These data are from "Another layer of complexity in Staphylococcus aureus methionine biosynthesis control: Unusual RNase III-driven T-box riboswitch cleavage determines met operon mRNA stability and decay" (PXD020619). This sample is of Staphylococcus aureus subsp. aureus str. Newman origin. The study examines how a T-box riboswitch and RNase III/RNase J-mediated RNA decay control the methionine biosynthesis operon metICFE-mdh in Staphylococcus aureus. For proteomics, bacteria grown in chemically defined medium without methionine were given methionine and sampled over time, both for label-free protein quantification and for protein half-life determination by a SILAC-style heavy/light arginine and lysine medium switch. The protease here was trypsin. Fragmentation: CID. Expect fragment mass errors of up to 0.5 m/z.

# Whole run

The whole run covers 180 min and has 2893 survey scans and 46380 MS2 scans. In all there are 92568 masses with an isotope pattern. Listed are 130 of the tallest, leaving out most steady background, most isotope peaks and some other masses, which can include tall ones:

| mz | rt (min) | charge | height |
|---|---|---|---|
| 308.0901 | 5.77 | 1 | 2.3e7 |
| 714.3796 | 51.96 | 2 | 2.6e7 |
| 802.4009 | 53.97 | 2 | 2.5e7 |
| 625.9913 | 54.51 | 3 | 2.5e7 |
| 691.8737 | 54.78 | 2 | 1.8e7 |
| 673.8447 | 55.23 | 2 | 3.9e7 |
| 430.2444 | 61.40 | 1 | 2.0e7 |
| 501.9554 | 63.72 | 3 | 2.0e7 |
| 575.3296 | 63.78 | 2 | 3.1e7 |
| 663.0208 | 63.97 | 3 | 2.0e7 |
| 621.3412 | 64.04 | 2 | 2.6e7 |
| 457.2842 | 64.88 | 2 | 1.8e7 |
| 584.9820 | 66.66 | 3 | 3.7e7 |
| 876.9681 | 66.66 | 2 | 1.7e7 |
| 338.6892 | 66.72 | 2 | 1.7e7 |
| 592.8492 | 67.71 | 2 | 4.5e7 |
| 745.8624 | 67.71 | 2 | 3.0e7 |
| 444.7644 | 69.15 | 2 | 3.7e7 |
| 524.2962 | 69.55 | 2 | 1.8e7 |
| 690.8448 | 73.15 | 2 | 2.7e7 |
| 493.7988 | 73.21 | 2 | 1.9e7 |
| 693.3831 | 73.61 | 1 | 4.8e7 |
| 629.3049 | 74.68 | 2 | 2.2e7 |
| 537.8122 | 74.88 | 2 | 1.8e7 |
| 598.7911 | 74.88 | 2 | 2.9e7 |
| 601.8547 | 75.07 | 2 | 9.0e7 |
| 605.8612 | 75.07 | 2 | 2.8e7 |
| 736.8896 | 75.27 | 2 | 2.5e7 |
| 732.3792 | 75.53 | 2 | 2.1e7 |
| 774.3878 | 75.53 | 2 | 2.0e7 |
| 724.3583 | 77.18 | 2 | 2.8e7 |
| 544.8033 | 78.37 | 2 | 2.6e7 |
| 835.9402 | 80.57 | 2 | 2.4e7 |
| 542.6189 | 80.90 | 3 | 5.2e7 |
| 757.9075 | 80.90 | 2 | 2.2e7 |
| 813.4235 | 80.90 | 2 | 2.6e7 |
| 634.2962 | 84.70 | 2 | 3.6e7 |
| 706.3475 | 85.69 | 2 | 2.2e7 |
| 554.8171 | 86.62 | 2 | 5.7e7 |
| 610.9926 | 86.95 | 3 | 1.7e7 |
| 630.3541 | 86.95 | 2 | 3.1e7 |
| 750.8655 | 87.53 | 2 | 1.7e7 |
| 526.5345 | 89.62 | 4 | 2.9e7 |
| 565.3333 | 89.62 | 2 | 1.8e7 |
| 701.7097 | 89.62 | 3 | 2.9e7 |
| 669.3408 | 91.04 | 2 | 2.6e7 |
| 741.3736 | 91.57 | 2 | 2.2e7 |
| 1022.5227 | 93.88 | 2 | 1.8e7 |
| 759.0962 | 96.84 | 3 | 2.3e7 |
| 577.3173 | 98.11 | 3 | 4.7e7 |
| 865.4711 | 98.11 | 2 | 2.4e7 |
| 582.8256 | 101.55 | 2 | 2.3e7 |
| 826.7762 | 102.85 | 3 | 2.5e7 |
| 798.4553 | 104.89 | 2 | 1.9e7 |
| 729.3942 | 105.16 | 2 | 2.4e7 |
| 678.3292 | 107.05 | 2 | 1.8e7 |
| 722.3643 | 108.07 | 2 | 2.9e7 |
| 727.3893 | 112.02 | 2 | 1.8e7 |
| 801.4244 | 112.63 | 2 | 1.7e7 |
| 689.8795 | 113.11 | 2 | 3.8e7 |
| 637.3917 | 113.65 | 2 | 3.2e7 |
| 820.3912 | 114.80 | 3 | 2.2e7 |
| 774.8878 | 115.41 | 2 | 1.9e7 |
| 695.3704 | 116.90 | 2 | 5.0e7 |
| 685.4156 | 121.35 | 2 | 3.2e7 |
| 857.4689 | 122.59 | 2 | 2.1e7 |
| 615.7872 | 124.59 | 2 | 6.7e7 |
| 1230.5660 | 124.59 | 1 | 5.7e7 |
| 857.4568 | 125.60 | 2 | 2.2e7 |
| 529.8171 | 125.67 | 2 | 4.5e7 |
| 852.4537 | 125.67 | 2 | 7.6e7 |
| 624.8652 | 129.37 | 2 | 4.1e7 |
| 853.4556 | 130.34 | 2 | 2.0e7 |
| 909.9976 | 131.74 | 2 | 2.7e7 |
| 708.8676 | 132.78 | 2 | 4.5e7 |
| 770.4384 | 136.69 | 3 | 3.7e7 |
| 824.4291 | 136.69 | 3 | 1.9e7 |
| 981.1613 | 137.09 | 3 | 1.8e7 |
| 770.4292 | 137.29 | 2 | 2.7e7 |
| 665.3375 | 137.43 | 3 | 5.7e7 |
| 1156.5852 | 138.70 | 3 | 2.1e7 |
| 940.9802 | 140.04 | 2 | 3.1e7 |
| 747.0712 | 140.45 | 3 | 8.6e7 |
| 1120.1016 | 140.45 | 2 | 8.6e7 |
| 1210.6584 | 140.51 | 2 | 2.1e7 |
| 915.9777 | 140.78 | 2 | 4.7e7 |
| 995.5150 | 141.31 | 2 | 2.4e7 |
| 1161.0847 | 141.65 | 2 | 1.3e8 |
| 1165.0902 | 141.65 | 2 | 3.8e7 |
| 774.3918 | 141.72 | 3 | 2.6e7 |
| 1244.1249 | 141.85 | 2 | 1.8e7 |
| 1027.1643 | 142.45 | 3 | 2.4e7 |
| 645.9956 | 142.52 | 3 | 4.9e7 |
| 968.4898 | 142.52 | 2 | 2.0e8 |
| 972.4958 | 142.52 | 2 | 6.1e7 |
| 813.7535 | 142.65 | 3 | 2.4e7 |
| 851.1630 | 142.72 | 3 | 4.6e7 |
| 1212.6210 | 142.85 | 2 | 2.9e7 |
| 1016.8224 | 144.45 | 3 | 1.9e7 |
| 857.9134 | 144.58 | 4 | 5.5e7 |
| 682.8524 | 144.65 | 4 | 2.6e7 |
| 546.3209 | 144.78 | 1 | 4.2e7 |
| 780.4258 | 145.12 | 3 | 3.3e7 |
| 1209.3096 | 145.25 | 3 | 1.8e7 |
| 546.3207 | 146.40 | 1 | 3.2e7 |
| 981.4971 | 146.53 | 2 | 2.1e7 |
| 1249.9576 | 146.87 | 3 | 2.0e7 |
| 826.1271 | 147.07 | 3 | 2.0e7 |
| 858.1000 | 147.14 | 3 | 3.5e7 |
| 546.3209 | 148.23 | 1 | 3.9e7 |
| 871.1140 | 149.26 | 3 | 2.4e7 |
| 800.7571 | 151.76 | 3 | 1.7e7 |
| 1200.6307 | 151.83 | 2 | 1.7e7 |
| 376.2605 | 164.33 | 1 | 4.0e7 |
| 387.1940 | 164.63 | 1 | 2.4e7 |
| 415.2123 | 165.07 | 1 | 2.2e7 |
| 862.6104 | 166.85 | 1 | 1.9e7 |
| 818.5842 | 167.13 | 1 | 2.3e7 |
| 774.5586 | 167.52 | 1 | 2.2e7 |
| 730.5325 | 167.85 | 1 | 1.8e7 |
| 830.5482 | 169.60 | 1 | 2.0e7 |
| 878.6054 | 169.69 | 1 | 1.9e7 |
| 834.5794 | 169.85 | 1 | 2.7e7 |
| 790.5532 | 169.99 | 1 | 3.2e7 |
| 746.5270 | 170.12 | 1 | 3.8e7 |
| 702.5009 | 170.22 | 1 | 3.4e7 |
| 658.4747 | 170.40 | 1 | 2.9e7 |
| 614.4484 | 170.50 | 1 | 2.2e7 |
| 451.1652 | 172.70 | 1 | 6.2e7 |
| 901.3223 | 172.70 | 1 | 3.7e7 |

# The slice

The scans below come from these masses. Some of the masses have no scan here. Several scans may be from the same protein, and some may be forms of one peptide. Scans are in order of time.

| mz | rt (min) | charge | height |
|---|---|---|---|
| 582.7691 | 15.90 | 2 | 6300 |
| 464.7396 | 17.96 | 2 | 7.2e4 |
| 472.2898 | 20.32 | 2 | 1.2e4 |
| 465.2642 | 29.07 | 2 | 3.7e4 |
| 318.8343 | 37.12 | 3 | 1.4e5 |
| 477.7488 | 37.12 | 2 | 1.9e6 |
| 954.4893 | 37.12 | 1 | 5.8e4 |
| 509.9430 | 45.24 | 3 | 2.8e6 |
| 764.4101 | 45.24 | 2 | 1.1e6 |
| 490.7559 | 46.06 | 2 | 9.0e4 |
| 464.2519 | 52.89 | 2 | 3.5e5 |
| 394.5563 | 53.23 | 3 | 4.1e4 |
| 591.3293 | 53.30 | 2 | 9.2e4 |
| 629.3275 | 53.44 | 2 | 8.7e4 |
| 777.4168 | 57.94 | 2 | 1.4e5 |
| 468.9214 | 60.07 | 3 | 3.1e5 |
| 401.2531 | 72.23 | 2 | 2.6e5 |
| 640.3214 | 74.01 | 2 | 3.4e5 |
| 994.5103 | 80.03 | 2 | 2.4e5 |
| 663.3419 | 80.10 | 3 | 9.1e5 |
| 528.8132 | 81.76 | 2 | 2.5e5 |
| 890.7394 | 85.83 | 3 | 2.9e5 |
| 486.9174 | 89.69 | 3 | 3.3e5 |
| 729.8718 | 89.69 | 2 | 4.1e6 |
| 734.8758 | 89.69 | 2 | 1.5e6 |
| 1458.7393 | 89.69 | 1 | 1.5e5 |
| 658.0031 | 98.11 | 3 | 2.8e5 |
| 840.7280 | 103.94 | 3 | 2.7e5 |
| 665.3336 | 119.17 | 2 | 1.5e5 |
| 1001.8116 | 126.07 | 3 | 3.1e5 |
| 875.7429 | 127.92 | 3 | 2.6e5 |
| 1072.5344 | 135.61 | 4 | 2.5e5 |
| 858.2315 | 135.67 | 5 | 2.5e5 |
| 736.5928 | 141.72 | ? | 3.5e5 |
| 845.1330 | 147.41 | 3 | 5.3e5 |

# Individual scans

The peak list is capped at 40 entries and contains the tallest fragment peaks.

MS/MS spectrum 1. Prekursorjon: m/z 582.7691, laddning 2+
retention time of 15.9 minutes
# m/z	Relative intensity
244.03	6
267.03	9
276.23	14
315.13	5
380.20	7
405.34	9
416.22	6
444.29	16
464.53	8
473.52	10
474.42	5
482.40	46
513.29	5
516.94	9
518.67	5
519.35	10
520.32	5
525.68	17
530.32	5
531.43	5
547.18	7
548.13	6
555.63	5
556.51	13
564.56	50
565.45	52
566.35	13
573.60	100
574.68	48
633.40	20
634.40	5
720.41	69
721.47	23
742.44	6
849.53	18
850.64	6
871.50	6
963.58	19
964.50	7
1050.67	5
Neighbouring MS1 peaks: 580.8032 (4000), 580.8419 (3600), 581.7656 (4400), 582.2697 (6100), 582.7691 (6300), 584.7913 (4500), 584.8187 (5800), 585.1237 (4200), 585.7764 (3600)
Interpreted peaks:
mz,ion
276.23,y2 +TR
405.34,y3 +E
519.35,y4 +N
633.40,y5 +N
720.41,y6 +S
849.53,y7 +E
963.58,y8 +N
482.40,y8(2+)
1050.67,y9 +S
525.68,y9(2+)
315.13,b3 +LSN
444.29,b4 +E
473.52,y8-H2O(2+)
516.94,y9-H2O(2+)
513.29,b5-H2O
742.44,b7-NH3
871.50,b8-NH3
573.60,p-H2O(2+)
634.40,y5 iso1
721.47,y6 iso1
850.64,y7 iso1
964.50,y8 iso1
Assignment: LSNESNNETR via the M+1 peak [0.99]

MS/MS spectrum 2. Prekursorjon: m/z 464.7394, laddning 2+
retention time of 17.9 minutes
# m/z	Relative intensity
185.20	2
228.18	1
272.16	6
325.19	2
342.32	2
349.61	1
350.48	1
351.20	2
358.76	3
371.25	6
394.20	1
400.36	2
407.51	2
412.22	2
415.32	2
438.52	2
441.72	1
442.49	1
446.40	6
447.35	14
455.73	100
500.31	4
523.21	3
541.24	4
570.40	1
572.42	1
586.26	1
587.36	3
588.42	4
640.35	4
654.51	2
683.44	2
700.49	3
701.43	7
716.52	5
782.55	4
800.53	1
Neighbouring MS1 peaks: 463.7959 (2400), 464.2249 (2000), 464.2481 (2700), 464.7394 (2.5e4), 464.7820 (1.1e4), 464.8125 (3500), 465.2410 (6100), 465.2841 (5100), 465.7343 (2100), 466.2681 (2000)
Interpreted peaks:
mz,ion
185.20,y1 +R(+10)
272.16,y2 +S
371.25,y3 +V
500.31,y4 +E
587.36,y5 +S
701.43,y6 +N
351.20,y6(2+)
782.55,y7-H2O
325.19,b3-NH3
412.22,b4-NH3
541.24,b5-NH3
640.35,b6-NH3
455.73,p-H2O(2+)
Assignment: QVNSEVSR(+10) [0.99]

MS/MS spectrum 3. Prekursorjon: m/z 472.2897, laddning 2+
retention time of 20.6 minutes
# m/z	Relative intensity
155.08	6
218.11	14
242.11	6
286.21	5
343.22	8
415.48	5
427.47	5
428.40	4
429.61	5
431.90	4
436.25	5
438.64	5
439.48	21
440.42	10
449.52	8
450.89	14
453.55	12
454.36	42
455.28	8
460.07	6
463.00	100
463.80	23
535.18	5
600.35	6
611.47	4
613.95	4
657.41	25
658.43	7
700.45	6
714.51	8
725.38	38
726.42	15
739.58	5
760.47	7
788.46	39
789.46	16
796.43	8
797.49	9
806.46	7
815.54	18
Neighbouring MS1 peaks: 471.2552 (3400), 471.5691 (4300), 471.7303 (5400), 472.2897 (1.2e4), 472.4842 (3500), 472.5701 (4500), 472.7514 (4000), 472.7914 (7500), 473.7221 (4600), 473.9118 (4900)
Interpreted peaks:
mz,ion
218.11,y2 +AK
454.36,y4 +HV
714.51,y6 +FI
815.54,y7 +T
797.49,b7
463.00,p-H2O(2+)
455.28,y4 iso1
Assignment: KTFIHVAK [0.95]

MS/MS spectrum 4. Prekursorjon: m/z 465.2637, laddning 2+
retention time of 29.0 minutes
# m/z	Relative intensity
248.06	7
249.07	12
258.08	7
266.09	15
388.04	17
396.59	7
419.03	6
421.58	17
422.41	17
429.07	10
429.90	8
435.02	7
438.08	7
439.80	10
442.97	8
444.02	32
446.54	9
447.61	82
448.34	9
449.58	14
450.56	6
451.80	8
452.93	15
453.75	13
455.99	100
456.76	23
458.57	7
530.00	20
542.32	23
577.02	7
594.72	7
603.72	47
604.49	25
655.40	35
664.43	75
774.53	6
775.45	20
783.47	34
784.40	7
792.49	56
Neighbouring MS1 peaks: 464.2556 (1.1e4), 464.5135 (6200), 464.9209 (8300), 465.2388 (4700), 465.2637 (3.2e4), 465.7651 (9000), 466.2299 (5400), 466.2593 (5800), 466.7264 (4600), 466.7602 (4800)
Interpreted peaks:
mz,ion
664.43,y5
792.49,y6 +Q
266.09,b2 +HQ
429.07,b3 +Y
542.32,b4 +L
655.40,b5 +L
783.47,b6 +Q
258.08,y2-NH3
774.53,y6-H2O
775.45,y6-NH3
248.06,b2-H2O
249.07,b2-NH3
455.99,p-H2O(2+)
784.40,b6 iso1
Assignment: HQYLLQK [0.99]

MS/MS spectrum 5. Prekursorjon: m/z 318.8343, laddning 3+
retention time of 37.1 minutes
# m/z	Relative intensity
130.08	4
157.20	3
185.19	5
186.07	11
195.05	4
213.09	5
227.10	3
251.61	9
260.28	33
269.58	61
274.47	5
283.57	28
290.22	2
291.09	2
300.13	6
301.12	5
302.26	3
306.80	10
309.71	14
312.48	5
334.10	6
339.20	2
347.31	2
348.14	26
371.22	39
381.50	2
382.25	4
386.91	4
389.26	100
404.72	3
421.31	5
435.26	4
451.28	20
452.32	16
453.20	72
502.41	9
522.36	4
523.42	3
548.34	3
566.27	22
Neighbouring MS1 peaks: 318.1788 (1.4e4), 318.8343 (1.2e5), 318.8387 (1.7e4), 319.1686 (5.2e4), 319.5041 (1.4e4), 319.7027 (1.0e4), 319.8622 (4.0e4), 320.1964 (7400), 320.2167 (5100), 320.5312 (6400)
Interpreted peaks:
mz,ion
260.28,y2 +IK
389.26,y3 +E
502.41,y4 +L
251.61,y4(2+)
382.25,b3 +DHE
453.20,b4 +A
227.10,b4(2+)
566.27,b5 +L
283.57,b5(2+)
348.14,b6(2+) +E
404.72,b7(2+) +I
130.08,y1-NH3
371.22,y3-H2O
Assignment: DHEALEIK [0.99]

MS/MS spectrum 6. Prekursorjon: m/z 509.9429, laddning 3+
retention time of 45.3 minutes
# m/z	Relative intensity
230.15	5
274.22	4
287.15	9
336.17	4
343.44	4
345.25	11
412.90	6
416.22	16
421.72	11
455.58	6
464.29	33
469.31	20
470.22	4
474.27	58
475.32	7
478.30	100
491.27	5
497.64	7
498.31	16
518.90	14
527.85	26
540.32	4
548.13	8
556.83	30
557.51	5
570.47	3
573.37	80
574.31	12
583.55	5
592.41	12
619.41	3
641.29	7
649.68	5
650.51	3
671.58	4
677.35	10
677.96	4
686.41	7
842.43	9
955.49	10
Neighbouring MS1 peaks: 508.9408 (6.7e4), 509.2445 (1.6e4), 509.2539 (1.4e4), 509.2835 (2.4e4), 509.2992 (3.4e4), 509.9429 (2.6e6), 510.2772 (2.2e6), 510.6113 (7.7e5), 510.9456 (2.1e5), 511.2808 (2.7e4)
Interpreted peaks:
mz,ion
274.22,y2 +VR
345.25,y3 +A
474.27,y4 +E
573.37,y5 +V
686.41,y6 +I
556.83,y11(2+)
230.15,b2 +TK
287.15,b3 +G
416.22,b4 +E
336.17,b7(2+) +PGT
842.43,b9 +GN
421.72,b9(2+)
955.49,b10 +I
478.30,b10(2+)
527.85,b11(2+) +V
592.41,b12(2+) +E
677.35,b14(2+) +AV
469.31,b10-H2O(2+)
518.90,b11-H2O(2+)
475.32,y4 iso1
574.31,y5 iso1
Assignment: TKGEPGTGNIVEAVR [0.99]

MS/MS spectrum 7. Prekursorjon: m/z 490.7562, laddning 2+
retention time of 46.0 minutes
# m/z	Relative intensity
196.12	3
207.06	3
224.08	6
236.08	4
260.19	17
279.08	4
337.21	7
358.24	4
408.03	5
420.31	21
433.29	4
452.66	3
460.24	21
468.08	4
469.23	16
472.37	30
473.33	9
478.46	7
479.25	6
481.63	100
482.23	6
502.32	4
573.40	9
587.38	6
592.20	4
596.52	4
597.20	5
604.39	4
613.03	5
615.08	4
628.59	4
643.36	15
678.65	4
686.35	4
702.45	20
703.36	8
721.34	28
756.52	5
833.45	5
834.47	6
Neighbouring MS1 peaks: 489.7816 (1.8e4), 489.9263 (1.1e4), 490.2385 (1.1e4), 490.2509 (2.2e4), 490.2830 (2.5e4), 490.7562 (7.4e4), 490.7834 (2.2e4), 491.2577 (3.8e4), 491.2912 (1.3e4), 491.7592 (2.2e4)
Compared with scan 5, this peptide measures about 26.02 Da heavier. Shared peaks include scan 5's y2 and y4. Moved by the same mass: scan 5's b4 to 479.25, b5 to 592.20.
Interpreted peaks:
mz,ion
260.19,y2 +IK
502.32,y4 +LE
573.40,y5 +A
702.45,y6 +E
420.31,y7(2+) +H
279.08,b2 +(+26)-DH
479.25,b4 +EA
592.20,b5 +L
721.34,b6 +E
834.47,b7 +I
481.63,p-H2O(2+)
Assignment: (+26)-DHEALEIK [0.85]; other [0.15]

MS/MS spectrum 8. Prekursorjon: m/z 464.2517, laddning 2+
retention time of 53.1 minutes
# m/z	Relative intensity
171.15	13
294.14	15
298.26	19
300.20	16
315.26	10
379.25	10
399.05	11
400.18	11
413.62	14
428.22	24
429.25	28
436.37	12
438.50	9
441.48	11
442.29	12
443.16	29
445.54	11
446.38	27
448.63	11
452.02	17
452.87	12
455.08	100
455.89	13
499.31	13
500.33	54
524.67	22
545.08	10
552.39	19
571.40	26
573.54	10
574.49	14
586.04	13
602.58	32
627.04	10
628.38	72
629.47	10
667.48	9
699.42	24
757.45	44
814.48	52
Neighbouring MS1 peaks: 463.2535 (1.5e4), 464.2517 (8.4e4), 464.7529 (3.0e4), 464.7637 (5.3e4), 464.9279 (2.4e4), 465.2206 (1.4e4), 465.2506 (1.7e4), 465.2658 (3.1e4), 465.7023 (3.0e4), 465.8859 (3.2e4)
Interpreted peaks:
mz,ion
298.26,y2 +LR(+10)
429.25,y3 +M
500.33,y4 +A
571.40,y5 +A
628.38,y6 +G
757.45,y7 +E
379.25,y7(2+)
814.48,y8 +G
171.15,b2 +IG
300.20,b3 +E
428.22,b5 +GA
499.31,b6 +A
455.08,p-H2O(2+)
629.47,y6 iso1
Assignment: IGEGAAMLR(+10) [0.99]

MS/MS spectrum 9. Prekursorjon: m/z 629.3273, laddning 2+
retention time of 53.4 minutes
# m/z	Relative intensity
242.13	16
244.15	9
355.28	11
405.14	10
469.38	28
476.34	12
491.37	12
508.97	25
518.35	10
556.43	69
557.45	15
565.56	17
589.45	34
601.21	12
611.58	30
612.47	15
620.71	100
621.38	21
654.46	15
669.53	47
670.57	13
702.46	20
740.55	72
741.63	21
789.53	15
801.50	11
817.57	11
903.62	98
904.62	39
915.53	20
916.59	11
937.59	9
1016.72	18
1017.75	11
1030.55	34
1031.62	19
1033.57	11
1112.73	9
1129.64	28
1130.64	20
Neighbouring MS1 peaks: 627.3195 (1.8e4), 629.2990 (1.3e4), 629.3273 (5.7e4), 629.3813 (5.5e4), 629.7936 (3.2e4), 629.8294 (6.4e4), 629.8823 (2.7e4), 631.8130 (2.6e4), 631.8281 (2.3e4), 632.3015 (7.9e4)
Interpreted peaks:
mz,ion
491.37,y5
654.46,y6 +Y
801.50,y7 +F
915.53,y8 +N
1030.55,y9 +D
1129.64,y10 +V
565.56,y10(2+)
937.59,b8
469.38,b8(2+)
556.43,b10(2+) or y10-H2O(2+)
620.71,p-H2O(2+)
916.59,y8 iso1
1031.62,y9 iso1
1130.64,y10 iso1
Assignment: KVDNFYGLSSK [0.99]

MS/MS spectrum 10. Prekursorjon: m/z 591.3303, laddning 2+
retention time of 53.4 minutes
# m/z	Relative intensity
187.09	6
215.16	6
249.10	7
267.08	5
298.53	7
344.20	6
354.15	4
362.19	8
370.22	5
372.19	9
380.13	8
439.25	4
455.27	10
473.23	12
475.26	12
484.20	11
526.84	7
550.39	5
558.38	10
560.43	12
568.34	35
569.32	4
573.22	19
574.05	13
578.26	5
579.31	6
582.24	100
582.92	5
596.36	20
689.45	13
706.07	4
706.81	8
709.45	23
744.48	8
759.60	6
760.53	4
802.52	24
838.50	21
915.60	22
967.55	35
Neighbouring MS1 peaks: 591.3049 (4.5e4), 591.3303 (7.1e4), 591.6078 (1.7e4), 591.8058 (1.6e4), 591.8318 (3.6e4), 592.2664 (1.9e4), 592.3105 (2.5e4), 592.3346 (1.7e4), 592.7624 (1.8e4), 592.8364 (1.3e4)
Interpreted peaks:
mz,ion
560.43,y5
689.45,y6 +E
802.52,y7 +I
915.60,y8 +I
526.84,y9(2+) +H
267.08,b2 +EH
380.13,b3 +I
249.10,b2-H2O
362.19,b3-H2O
475.26,b4-H2O
582.24,p-H2O(2+)
Assignment: EHIIENVISK [0.99]

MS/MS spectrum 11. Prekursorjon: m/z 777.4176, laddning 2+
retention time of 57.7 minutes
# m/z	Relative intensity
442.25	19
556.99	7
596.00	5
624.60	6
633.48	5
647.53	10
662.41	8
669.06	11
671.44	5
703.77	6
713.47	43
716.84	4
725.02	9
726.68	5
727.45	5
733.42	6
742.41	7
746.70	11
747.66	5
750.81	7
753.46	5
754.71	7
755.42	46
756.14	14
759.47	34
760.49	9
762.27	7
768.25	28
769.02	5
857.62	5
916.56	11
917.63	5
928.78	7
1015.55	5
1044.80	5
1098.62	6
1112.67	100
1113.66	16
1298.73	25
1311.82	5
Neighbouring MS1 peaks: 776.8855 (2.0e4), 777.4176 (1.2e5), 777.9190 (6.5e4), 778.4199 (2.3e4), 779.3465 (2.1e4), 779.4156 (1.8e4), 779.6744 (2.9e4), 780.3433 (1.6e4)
Interpreted peaks:
mz,ion
857.62,y8
1015.55,y10 +GT
1112.67,y11 +P
556.99,y11(2+)
1298.73,y13 +GE
442.25,b4
768.25,p-H2O(2+)
1113.66,y11 iso1
Assignment: (+26)-TKGEPGTGNIVEAVR [0.85]; other [0.15]

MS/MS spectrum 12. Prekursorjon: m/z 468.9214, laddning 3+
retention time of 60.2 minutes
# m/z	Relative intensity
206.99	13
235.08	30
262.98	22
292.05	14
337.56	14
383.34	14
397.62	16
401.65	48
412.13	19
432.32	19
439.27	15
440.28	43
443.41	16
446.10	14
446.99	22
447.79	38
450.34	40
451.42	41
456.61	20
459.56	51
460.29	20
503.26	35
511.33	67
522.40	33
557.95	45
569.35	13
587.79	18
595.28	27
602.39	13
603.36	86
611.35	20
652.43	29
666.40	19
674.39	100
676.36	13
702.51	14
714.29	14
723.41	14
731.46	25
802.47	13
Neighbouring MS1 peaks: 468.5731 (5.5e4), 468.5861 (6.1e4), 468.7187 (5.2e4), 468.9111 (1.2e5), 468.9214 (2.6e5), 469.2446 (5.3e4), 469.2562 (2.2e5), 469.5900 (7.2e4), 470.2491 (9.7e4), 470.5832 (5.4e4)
Interpreted peaks:
mz,ion
603.36,y5
731.46,y6 +K
447.79,y7(2+) +Y
511.33,b5
674.39,b6 +Y
337.56,b6(2+)
802.47,b7 +K
401.65,b7(2+)
Assignment: (pyro)-QNPSTYKNKTIK [0.35]; other [0.65]

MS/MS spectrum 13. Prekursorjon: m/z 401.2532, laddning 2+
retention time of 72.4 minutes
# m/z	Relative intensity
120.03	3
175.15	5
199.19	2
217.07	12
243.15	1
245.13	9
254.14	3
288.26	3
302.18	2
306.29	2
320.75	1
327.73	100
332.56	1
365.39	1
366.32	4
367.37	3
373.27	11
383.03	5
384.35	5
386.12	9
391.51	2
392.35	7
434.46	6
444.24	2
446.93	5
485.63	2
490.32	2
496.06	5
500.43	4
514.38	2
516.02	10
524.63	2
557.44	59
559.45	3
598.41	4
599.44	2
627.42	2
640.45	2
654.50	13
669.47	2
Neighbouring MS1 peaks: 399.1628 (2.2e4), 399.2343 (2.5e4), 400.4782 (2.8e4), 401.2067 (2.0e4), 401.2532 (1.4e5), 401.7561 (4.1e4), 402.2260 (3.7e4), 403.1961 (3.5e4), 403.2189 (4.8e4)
Interpreted peaks:
mz,ion
175.15,y1 +R
288.26,y2 +I
500.43,y4 +VL
557.44,y5 +G
654.50,y6 +P
327.73,y6(2+)
245.13,b2 +FP
302.18,b3 +G
514.38,b5 +VL
627.42,b6 +I
384.35,y3-NH3
217.07,a2
373.27,a4
392.35,p-H2O(2+)
Assignment: FPGVLIR [0.99]

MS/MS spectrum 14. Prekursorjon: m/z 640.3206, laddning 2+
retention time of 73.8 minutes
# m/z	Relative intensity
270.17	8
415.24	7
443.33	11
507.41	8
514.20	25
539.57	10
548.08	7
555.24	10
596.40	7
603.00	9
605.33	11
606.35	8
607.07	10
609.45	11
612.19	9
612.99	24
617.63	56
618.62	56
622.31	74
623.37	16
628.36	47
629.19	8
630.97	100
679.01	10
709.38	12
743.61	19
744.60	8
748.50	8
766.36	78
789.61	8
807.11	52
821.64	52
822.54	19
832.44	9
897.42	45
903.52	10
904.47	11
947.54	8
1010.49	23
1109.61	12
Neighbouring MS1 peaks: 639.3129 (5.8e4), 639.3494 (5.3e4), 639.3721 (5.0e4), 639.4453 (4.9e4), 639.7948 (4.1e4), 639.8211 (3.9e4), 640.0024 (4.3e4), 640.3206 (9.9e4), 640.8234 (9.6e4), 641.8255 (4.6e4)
Interpreted peaks:
mz,ion
622.31,y5
709.38,y6 +S
766.36,y7 +G
897.42,y8 +M
1010.49,y9 +I
1109.61,y10 +V
555.24,y10(2+)
270.17,b3 +VAV
514.20,b5 +IM
832.44,b9
947.54,b10 +D
605.33,y5-NH3
630.97,p-H2O(2+)
623.37,y5 iso1
Assignment: VAVIMGSSSDWK [0.99]

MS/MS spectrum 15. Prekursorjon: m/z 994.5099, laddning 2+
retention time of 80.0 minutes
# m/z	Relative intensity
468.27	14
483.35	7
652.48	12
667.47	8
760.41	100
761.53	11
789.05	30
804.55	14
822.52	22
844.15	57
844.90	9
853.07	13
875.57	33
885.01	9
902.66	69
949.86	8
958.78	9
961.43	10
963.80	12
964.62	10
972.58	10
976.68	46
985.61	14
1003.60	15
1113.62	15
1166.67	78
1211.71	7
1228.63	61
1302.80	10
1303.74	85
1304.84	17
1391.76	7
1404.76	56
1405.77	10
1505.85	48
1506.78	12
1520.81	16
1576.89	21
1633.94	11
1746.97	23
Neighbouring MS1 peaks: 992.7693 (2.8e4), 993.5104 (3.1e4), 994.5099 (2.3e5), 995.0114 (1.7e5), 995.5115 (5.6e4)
Interpreted peaks:
mz,ion
468.27,y4
760.41,y6 +YE
875.57,y7 +D
1003.60,y8 +Q
1166.67,y9 +Y
1303.74,y10 +H
652.48,y10(2+)
1404.76,y11 +T
1505.85,y12 +T
1576.89,y13 +A
789.05,y13(2+)
853.07,y14(2+) +Q
483.35,b5
822.52,b8 +TTH
1113.62,b10 +YQ
1228.63,b11 +D
1391.76,b12 +Y
1520.81,b13 +E
1633.94,b14 +L
1746.97,b15 +I
844.15,y14-H2O(2+)
667.47,b7-H2O
804.55,b8-H2O
1211.71,b11-NH3
902.66,y15(2+) or b16(2+)
761.53,y6 iso1
1304.84,y10 iso1
1405.77,y11 iso1
1506.78,y12 iso1
Assignment: AIVQATTHYQDYELIGR(+10) [0.99]

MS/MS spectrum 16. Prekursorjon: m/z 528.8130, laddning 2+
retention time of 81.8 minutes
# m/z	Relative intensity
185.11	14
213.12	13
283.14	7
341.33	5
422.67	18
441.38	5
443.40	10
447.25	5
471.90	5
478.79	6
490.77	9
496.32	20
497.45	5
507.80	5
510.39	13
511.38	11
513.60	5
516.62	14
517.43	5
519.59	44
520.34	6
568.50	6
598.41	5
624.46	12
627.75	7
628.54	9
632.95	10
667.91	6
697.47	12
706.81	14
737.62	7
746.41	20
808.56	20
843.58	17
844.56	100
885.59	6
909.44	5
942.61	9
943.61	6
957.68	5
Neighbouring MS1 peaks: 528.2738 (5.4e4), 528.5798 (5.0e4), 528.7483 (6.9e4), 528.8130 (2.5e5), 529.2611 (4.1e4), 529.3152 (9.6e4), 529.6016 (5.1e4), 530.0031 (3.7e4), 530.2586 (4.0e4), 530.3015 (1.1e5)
Interpreted peaks:
mz,ion
341.33,y3 +SVK(+8)
568.50,y5 +NI
697.47,y6 +E
844.56,y7 +F
422.67,y7(2+)
957.68,y8 +L
213.12,b2 +VL
885.59,b8-NH3
185.11,a2
519.59,p-H2O(2+)
Assignment: VLFENISVK(+8) [0.99]

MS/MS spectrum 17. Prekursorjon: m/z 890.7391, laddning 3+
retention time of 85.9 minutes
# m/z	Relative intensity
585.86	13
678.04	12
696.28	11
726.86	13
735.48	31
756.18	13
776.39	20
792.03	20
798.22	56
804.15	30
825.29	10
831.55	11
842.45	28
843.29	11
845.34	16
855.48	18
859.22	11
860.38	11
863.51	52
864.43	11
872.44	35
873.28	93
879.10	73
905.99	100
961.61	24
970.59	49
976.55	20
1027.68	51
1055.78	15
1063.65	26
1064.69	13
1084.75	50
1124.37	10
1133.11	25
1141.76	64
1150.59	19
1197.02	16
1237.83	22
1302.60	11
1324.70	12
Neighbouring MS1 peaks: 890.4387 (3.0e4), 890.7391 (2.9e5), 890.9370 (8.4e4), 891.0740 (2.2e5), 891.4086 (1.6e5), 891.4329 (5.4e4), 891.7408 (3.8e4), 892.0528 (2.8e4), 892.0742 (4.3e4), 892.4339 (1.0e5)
Interpreted peaks:
mz,ion
1055.78,y9
585.86,y10(2+) +D
678.04,y12(2+) +AI
735.48,y13(2+) +D
792.03,y14(2+) +I
905.99,y16(2+) +PM
970.59,y17(2+) +E
1027.68,y18(2+) +N
1084.75,y19(2+) +N
1141.76,y20(2+) +N
804.15,y21(3+) +Q
961.61,y17-H2O(2+)
Assignment: EMQNNNEPMIDAIDYKDTNVSTK [0.90]

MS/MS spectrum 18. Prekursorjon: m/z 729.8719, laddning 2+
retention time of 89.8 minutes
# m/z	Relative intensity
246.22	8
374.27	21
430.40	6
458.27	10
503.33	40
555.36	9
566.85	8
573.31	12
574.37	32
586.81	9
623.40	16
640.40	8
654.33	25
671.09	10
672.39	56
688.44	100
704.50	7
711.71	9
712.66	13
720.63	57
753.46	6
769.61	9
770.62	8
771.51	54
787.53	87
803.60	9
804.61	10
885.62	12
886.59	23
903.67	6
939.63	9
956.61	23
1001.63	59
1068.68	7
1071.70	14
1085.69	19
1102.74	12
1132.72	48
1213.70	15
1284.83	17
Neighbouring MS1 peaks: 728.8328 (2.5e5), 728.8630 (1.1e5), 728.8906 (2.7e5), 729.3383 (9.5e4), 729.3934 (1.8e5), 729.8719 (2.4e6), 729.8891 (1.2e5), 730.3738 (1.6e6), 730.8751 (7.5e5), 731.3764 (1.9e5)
Interpreted peaks:
mz,ion
246.22,y2 +AR
374.27,y3 +Q
503.33,y4 +E
574.37,y5 +A
688.44,y6 +N
787.53,y7 +V
886.59,y8 +V
1001.63,y9 +D
1132.72,y10 +M
566.85,y10(2+)
623.40,y11(2+) +I
458.27,b5
573.31,b6 +D
672.39,b7 +V
771.51,b8 +V
885.62,b9 +N
956.61,b10 +A
1085.69,b11 +E
1213.70,b12 +Q
1284.83,b13 +A
555.36,b6-H2O
654.33,b7-H2O
753.46,b8-H2O
939.63,b10-NH3
1068.68,b11-NH3
430.40,a5
720.63,p-H2O(2+)
Assignment: GGVIMDVVNAEQAR [0.99]

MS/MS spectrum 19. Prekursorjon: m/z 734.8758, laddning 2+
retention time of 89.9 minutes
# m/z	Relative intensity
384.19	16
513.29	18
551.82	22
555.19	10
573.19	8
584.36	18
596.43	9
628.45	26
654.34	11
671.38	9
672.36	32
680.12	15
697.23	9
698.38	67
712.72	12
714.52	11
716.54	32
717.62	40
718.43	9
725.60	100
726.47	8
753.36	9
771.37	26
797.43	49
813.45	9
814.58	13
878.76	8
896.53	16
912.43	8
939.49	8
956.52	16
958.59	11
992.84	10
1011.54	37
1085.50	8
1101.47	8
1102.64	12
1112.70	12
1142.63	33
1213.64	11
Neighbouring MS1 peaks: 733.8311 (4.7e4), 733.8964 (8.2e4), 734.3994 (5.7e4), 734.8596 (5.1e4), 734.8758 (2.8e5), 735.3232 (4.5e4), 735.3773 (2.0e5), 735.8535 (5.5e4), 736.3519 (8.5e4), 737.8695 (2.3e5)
Compared with scan 18, this peptide measures about 10.01 Da heavier. The peaks in common include scan 18's b6, b7, b8, b10, b11 and b12. Shifted by that mass: scan 18's y3 to 384.19, y4 to 513.29, y5 to 584.36, y6 to 698.38, y7 to 797.43.
Interpreted peaks:
mz,ion
384.19,y3 +QAR(+10)
513.29,y4 +E
584.36,y5 +A
698.38,y6 +N
797.43,y7 +V
896.53,y8 +V
1011.54,y9 +D
1142.63,y10 +M
628.45,y11(2+) +I
573.19,b6
672.36,b7 +V
771.37,b8 +V
956.52,b10 +NA
1085.50,b11 +E
1213.64,b12 +Q
555.19,b6-H2O
654.34,b7-H2O
753.36,b8-H2O
939.49,b10-NH3
725.60,p-H2O(2+)
Assignment: GGVIMDVVNAEQAR(+10) [0.99]

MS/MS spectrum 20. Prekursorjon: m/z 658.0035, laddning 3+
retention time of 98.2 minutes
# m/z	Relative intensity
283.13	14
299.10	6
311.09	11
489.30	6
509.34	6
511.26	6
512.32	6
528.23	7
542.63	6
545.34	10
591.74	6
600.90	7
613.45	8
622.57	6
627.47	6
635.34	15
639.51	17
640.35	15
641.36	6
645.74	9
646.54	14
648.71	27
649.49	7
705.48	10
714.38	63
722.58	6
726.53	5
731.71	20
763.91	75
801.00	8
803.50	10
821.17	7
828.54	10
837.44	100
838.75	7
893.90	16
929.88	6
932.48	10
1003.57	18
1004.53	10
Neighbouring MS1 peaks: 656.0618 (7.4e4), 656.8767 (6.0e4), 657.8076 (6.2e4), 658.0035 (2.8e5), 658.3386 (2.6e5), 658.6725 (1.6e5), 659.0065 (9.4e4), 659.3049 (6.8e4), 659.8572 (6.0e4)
Interpreted peaks:
mz,ion
512.32,y4
591.74,y10(2+)
635.34,y11(2+) +S
714.38,y13(2+) +TG
763.91,y14(2+) +V
837.44,y15(2+) +F
893.90,y16(2+) +I
299.10,b3 +ANI
545.34,b5 +FV
646.54,b6 +T
705.48,y13-H2O(2+)
828.54,y15-H2O(2+)
528.23,b5-NH3
Assignment: ANIFVTGSPMTEVIEAHR [0.90]

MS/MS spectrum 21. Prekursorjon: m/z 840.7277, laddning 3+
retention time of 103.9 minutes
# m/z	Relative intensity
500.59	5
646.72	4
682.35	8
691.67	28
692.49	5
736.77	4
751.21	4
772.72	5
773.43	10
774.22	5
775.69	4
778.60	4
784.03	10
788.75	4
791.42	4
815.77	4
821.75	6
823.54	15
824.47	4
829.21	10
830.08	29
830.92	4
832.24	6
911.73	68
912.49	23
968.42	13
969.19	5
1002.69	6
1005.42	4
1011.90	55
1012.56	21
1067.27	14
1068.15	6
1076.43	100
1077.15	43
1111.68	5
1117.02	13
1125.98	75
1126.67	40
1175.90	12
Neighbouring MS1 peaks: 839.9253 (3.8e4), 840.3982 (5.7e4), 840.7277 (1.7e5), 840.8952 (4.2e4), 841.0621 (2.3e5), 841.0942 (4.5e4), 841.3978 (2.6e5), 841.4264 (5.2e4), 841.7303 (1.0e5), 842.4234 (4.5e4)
Interpreted peaks:
mz,ion
691.67,y12(2+)
830.08,y14(2+) +NY
911.73,y15(2+) +Y
968.42,y16(2+) +I
1011.90,y17(2+) +S
1076.43,y18(2+) +E
1125.98,y19(2+) +V
784.03,y20(3+) +V
1067.27,y18-H2O(2+)
Assignment: GNVVESIYNYPTHQTFFSSSDK [0.90]

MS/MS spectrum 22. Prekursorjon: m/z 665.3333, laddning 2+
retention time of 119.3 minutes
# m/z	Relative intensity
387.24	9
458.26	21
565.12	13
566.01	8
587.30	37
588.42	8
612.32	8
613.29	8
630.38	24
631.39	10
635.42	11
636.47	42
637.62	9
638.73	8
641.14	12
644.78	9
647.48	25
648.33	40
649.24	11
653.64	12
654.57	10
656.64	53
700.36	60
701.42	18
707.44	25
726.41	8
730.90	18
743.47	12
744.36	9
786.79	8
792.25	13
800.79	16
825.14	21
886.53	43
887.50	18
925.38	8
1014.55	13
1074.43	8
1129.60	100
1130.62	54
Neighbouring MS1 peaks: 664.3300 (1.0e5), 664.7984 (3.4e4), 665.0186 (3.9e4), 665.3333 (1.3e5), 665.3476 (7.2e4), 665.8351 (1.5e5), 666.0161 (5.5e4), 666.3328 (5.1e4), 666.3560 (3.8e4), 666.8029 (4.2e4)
Interpreted peaks:
mz,ion
387.24,y3 +MTK(+8)
458.26,y4 +A
587.30,y5 +E
700.36,y6 +I
886.53,y7 +W
1014.55,y8 +Q
1129.60,y9 +D
630.38,b5
743.47,b6 +I
1074.43,b9 +EAM
612.32,b5-H2O
726.41,b6-NH3
925.38,b8-H2O
656.64,p-H2O(2+)
588.42,y5 iso1
631.39,b5 iso1
701.42,y6 iso1
887.50,y7 iso1
1130.62,y9 iso1
Assignment: TVDQWIEAMTK(+8) [0.99]

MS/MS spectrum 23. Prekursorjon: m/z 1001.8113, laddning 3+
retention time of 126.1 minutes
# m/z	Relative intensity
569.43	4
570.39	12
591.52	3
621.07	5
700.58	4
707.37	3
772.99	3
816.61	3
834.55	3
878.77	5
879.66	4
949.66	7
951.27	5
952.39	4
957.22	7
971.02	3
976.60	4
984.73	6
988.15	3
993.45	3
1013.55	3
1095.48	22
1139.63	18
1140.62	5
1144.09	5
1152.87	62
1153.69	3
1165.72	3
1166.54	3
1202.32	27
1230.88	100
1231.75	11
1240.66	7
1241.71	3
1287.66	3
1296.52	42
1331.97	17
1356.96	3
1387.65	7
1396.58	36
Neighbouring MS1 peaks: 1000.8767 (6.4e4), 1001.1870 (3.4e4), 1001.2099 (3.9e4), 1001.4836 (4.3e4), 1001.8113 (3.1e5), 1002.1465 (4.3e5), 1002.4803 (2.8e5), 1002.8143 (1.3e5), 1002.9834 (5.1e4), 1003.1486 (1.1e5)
Interpreted peaks:
mz,ion
1139.63,y9
570.39,y9(2+)
1240.66,y10 +T
621.07,y10(2+)
957.22,y16(2+)
1013.55,y17(2+) +I
1095.48,y18(2+) +Y
1152.87,y19(2+) +D
1202.32,y20(2+) +V
1230.88,y21(2+) +G
1296.52,y22(2+) +M
1331.97,y23(2+) +A
1396.58,y24(2+) +E
700.58,b7
1140.62,y9 iso1
1241.71,y10 iso1
Assignment: VLEAMGVDYIDESEVLTPADEEYHLR(+10) [0.99]

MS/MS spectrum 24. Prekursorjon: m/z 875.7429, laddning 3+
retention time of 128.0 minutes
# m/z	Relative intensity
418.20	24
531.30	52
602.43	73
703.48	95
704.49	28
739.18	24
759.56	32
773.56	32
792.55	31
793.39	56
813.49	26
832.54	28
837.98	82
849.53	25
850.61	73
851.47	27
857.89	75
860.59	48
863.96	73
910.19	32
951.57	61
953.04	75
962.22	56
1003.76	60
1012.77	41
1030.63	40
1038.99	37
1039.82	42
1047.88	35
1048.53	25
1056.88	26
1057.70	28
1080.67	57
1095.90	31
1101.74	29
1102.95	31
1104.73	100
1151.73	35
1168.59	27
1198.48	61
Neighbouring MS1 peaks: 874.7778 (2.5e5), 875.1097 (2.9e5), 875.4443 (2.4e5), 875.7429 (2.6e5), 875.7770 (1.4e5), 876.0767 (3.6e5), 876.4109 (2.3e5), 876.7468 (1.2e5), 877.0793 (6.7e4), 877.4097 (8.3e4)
Interpreted peaks:
mz,ion
418.20,y3 +QDR
531.30,y4 +L
602.43,y5 +A
703.48,y6 +T
850.61,y7 +F
951.57,y8 +T
1080.67,y9 +E
1056.88,y18(2+)
773.56,b14(2+)
837.98,b15(2+) +E
962.22,b17(2+) +TF
1012.77,b18(2+) +T
1104.73,b20(2+) +AL
1168.59,b21(2+) +Q
832.54,y7-H2O
704.49,y6 iso1
851.47,y7 iso1
Assignment: IVEDGGHFLEEDGFETFTALQDR [0.90]

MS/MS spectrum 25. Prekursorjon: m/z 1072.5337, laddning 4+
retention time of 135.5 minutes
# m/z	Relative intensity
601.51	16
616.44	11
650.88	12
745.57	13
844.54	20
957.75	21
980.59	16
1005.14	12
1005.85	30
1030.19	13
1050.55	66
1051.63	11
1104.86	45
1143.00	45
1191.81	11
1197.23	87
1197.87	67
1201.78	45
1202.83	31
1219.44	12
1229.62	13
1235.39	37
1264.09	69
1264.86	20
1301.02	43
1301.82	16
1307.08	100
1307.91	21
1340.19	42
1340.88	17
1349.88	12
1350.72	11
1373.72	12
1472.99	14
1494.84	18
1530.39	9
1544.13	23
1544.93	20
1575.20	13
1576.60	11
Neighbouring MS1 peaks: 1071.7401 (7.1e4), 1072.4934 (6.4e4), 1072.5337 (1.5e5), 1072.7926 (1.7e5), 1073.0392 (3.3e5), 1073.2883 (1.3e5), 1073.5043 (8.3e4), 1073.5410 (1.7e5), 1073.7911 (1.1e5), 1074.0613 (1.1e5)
Interpreted peaks:
mz,ion
616.44,y5
745.57,y6 +E
844.54,y7 +V
957.75,y8 +I
1104.86,y9 +F
1201.78,y10 +P
601.51,y10(2+)
1301.02,y11 +V
1472.99,y13 +GD
1219.44,y22(2+)
1575.20,y28(2+)
1050.55,y28(3+)
1143.00,y30(3+) +NY
1197.23,y31(3+) +Y
1264.09,y33(3+) +SI
1307.08,y34(3+) +E
1544.13,b28(2+)
1202.83,y10 iso1
Assignment: GNVVESIYNYPTHQTFFSSSDKLSIGDVPFIVEESKPR [0.90]

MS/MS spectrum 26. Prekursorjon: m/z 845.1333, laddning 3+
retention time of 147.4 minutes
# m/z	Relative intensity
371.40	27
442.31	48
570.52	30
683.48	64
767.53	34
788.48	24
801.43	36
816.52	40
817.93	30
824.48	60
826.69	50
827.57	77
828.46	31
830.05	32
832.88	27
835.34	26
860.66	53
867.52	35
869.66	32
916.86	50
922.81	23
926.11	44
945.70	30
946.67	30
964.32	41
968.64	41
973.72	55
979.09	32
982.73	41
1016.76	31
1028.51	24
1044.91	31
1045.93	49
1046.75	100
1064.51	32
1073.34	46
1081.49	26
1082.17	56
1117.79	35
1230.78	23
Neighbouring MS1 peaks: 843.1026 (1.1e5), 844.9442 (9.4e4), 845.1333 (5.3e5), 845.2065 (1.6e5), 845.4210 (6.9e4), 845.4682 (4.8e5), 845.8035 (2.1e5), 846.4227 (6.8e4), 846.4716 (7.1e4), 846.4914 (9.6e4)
Interpreted peaks:
mz,ion
371.40,y3 +PVR
442.31,y4 +A
570.52,y5 +Q
683.48,y6 +L
869.66,y8 +SV
982.73,y9 +L
832.88,b16(2+)
926.11,b18(2+) +SV
1046.75,b20(2+) +LQ
1082.17,b21(2+) +A
Assignment: (cam)-TVGSLPSHDGLVSMLLSVLQAPVR [0.20]; TVGSLPSH(cam)DGLVSMLLSVLQAPVR [0.05]; TVGSLPSHDGLVSM(cam)LLSVLQAPVR [0.05]; other [0.70]
Too few site-determining ions to place the modification firmly.

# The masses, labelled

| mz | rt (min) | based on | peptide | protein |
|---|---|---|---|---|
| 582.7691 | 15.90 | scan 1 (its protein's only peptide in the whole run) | LSNESNNETR via the M+1 peak | Uncharacterized protein (A0A0H3KFQ1) (rests on one peptide) |
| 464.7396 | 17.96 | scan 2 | QVNSEVSR(+10) | pdxS |
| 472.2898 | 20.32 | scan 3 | KTFIHVAK | gpsA |
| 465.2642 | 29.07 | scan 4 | HQYLLQK | Uncharacterized protein (A0A0H3KA77) |
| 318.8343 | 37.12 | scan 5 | DHEALEIK | rplJ |
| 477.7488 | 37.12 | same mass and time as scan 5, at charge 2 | DHEALEIK | rplJ |
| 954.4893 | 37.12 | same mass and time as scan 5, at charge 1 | DHEALEIK | rplJ |
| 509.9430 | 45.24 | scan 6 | TKGEPGTGNIVEAVR | pdxS |
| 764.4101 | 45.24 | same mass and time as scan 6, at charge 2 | TKGEPGTGNIVEAVR | pdxS |
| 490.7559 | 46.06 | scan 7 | (+26)-DHEALEIK | rplJ |
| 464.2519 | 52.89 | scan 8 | IGEGAAMLR(+10) | pdxS |
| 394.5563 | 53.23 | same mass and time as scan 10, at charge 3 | EHIIENVISK | Uncharacterized protein (A0A0H3KF48) |
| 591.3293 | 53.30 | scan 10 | EHIIENVISK | Uncharacterized protein (A0A0H3KF48) |
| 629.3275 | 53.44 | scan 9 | KVDNFYGLSSK | Hydrolase ydeN (A0A0H3KHA1) |
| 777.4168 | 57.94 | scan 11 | (+26)-TKGEPGTGNIVEAVR | pdxS |
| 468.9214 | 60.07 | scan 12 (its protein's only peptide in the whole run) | (pyro)-QNPSTYKNKTIK (only a guess) | Lipoprotein (A0AB72YWK3), if the peptide is right (rests on one peptide) |
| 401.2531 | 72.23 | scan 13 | FPGVLIR | capG |
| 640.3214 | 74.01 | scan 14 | VAVIMGSSSDWK | purE |
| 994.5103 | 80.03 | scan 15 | AIVQATTHYQDYELIGR(+10) | pdxS |
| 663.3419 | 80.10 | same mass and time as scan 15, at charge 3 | AIVQATTHYQDYELIGR(+10) | pdxS |
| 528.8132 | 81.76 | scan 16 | VLFENISVK(+8) | gpsA |
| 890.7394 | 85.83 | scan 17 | EMQNNNEPMIDAIDYKDTNVSTK | capG |
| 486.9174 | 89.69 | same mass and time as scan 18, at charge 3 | GGVIMDVVNAEQAR | pdxS |
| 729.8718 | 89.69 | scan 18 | GGVIMDVVNAEQAR | pdxS |
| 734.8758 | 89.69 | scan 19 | GGVIMDVVNAEQAR(+10) | pdxS |
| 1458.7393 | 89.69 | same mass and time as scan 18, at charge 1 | GGVIMDVVNAEQAR | pdxS |
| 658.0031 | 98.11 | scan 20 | ANIFVTGSPMTEVIEAHR | capG |
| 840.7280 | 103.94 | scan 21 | GNVVESIYNYPTHQTFFSSSDK | Pyridine nucleotide-disulphide oxidoreductase (A0A0H3K8L5) |
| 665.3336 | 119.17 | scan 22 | TVDQWIEAMTK(+8) | Hydrolase ydeN (A0A0H3KHA1) |
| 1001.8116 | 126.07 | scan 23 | VLEAMGVDYIDESEVLTPADEEYHLR(+10) | pdxS |
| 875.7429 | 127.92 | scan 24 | IVEDGGHFLEEDGFETFTALQDR | Hydrolase ydeN (A0A0H3KHA1) |
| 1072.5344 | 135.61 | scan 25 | GNVVESIYNYPTHQTFFSSSDKLSIGDVPFIVEESKPR | Pyridine nucleotide-disulphide oxidoreductase (A0A0H3K8L5) |
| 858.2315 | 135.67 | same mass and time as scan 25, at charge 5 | GNVVESIYNYPTHQTFFSSSDKLSIGDVPFIVEESKPR | Pyridine nucleotide-disulphide oxidoreductase (A0A0H3K8L5) |
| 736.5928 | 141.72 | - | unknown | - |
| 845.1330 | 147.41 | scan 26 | (cam)-TVGSLPSHDGLVSMLLSVLQAPVR (only a guess) | rplJ, if the peptide is right |

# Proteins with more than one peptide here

- Scans 2, 6, 8, 11, 15, 18, 19 and 23: 6 peptides of Pyridoxal 5'-phosphate synthase subunit PdxS (pdxS, A6QEH1). These scans cover residues 20-33, 93-118, 140-163, 167-174 and 251-267 of its 295 residues.
- Scans 3 and 16: 2 peptides of Glycerol-3-phosphate dehydrogenase [NAD(P)+] (gpsA, A6QH23). These scans cover residues 99-106 and 310-318 of its 332 residues.
- Scans 9, 22 and 24: 3 peptides of Hydrolase ydeN (NWMN_1722, A0A0H3KHA1). These scans cover residues 51-61, 128-138 and 161-183 of its 190 residues.
- Scans 13, 17 and 20: 3 peptides of Capsular polysaccharide synthesis enzyme CapG (capG, A0A0H3K5M7). These scans cover residues 163-180, 294-300 and 333-355 of its 374 residues.
- Scans 21 and 25: 2 peptides of Pyridine nucleotide-disulphide oxidoreductase (NWMN_1388, A0A0H3K8L5). These scans cover residues 35-72 of its 328 residues.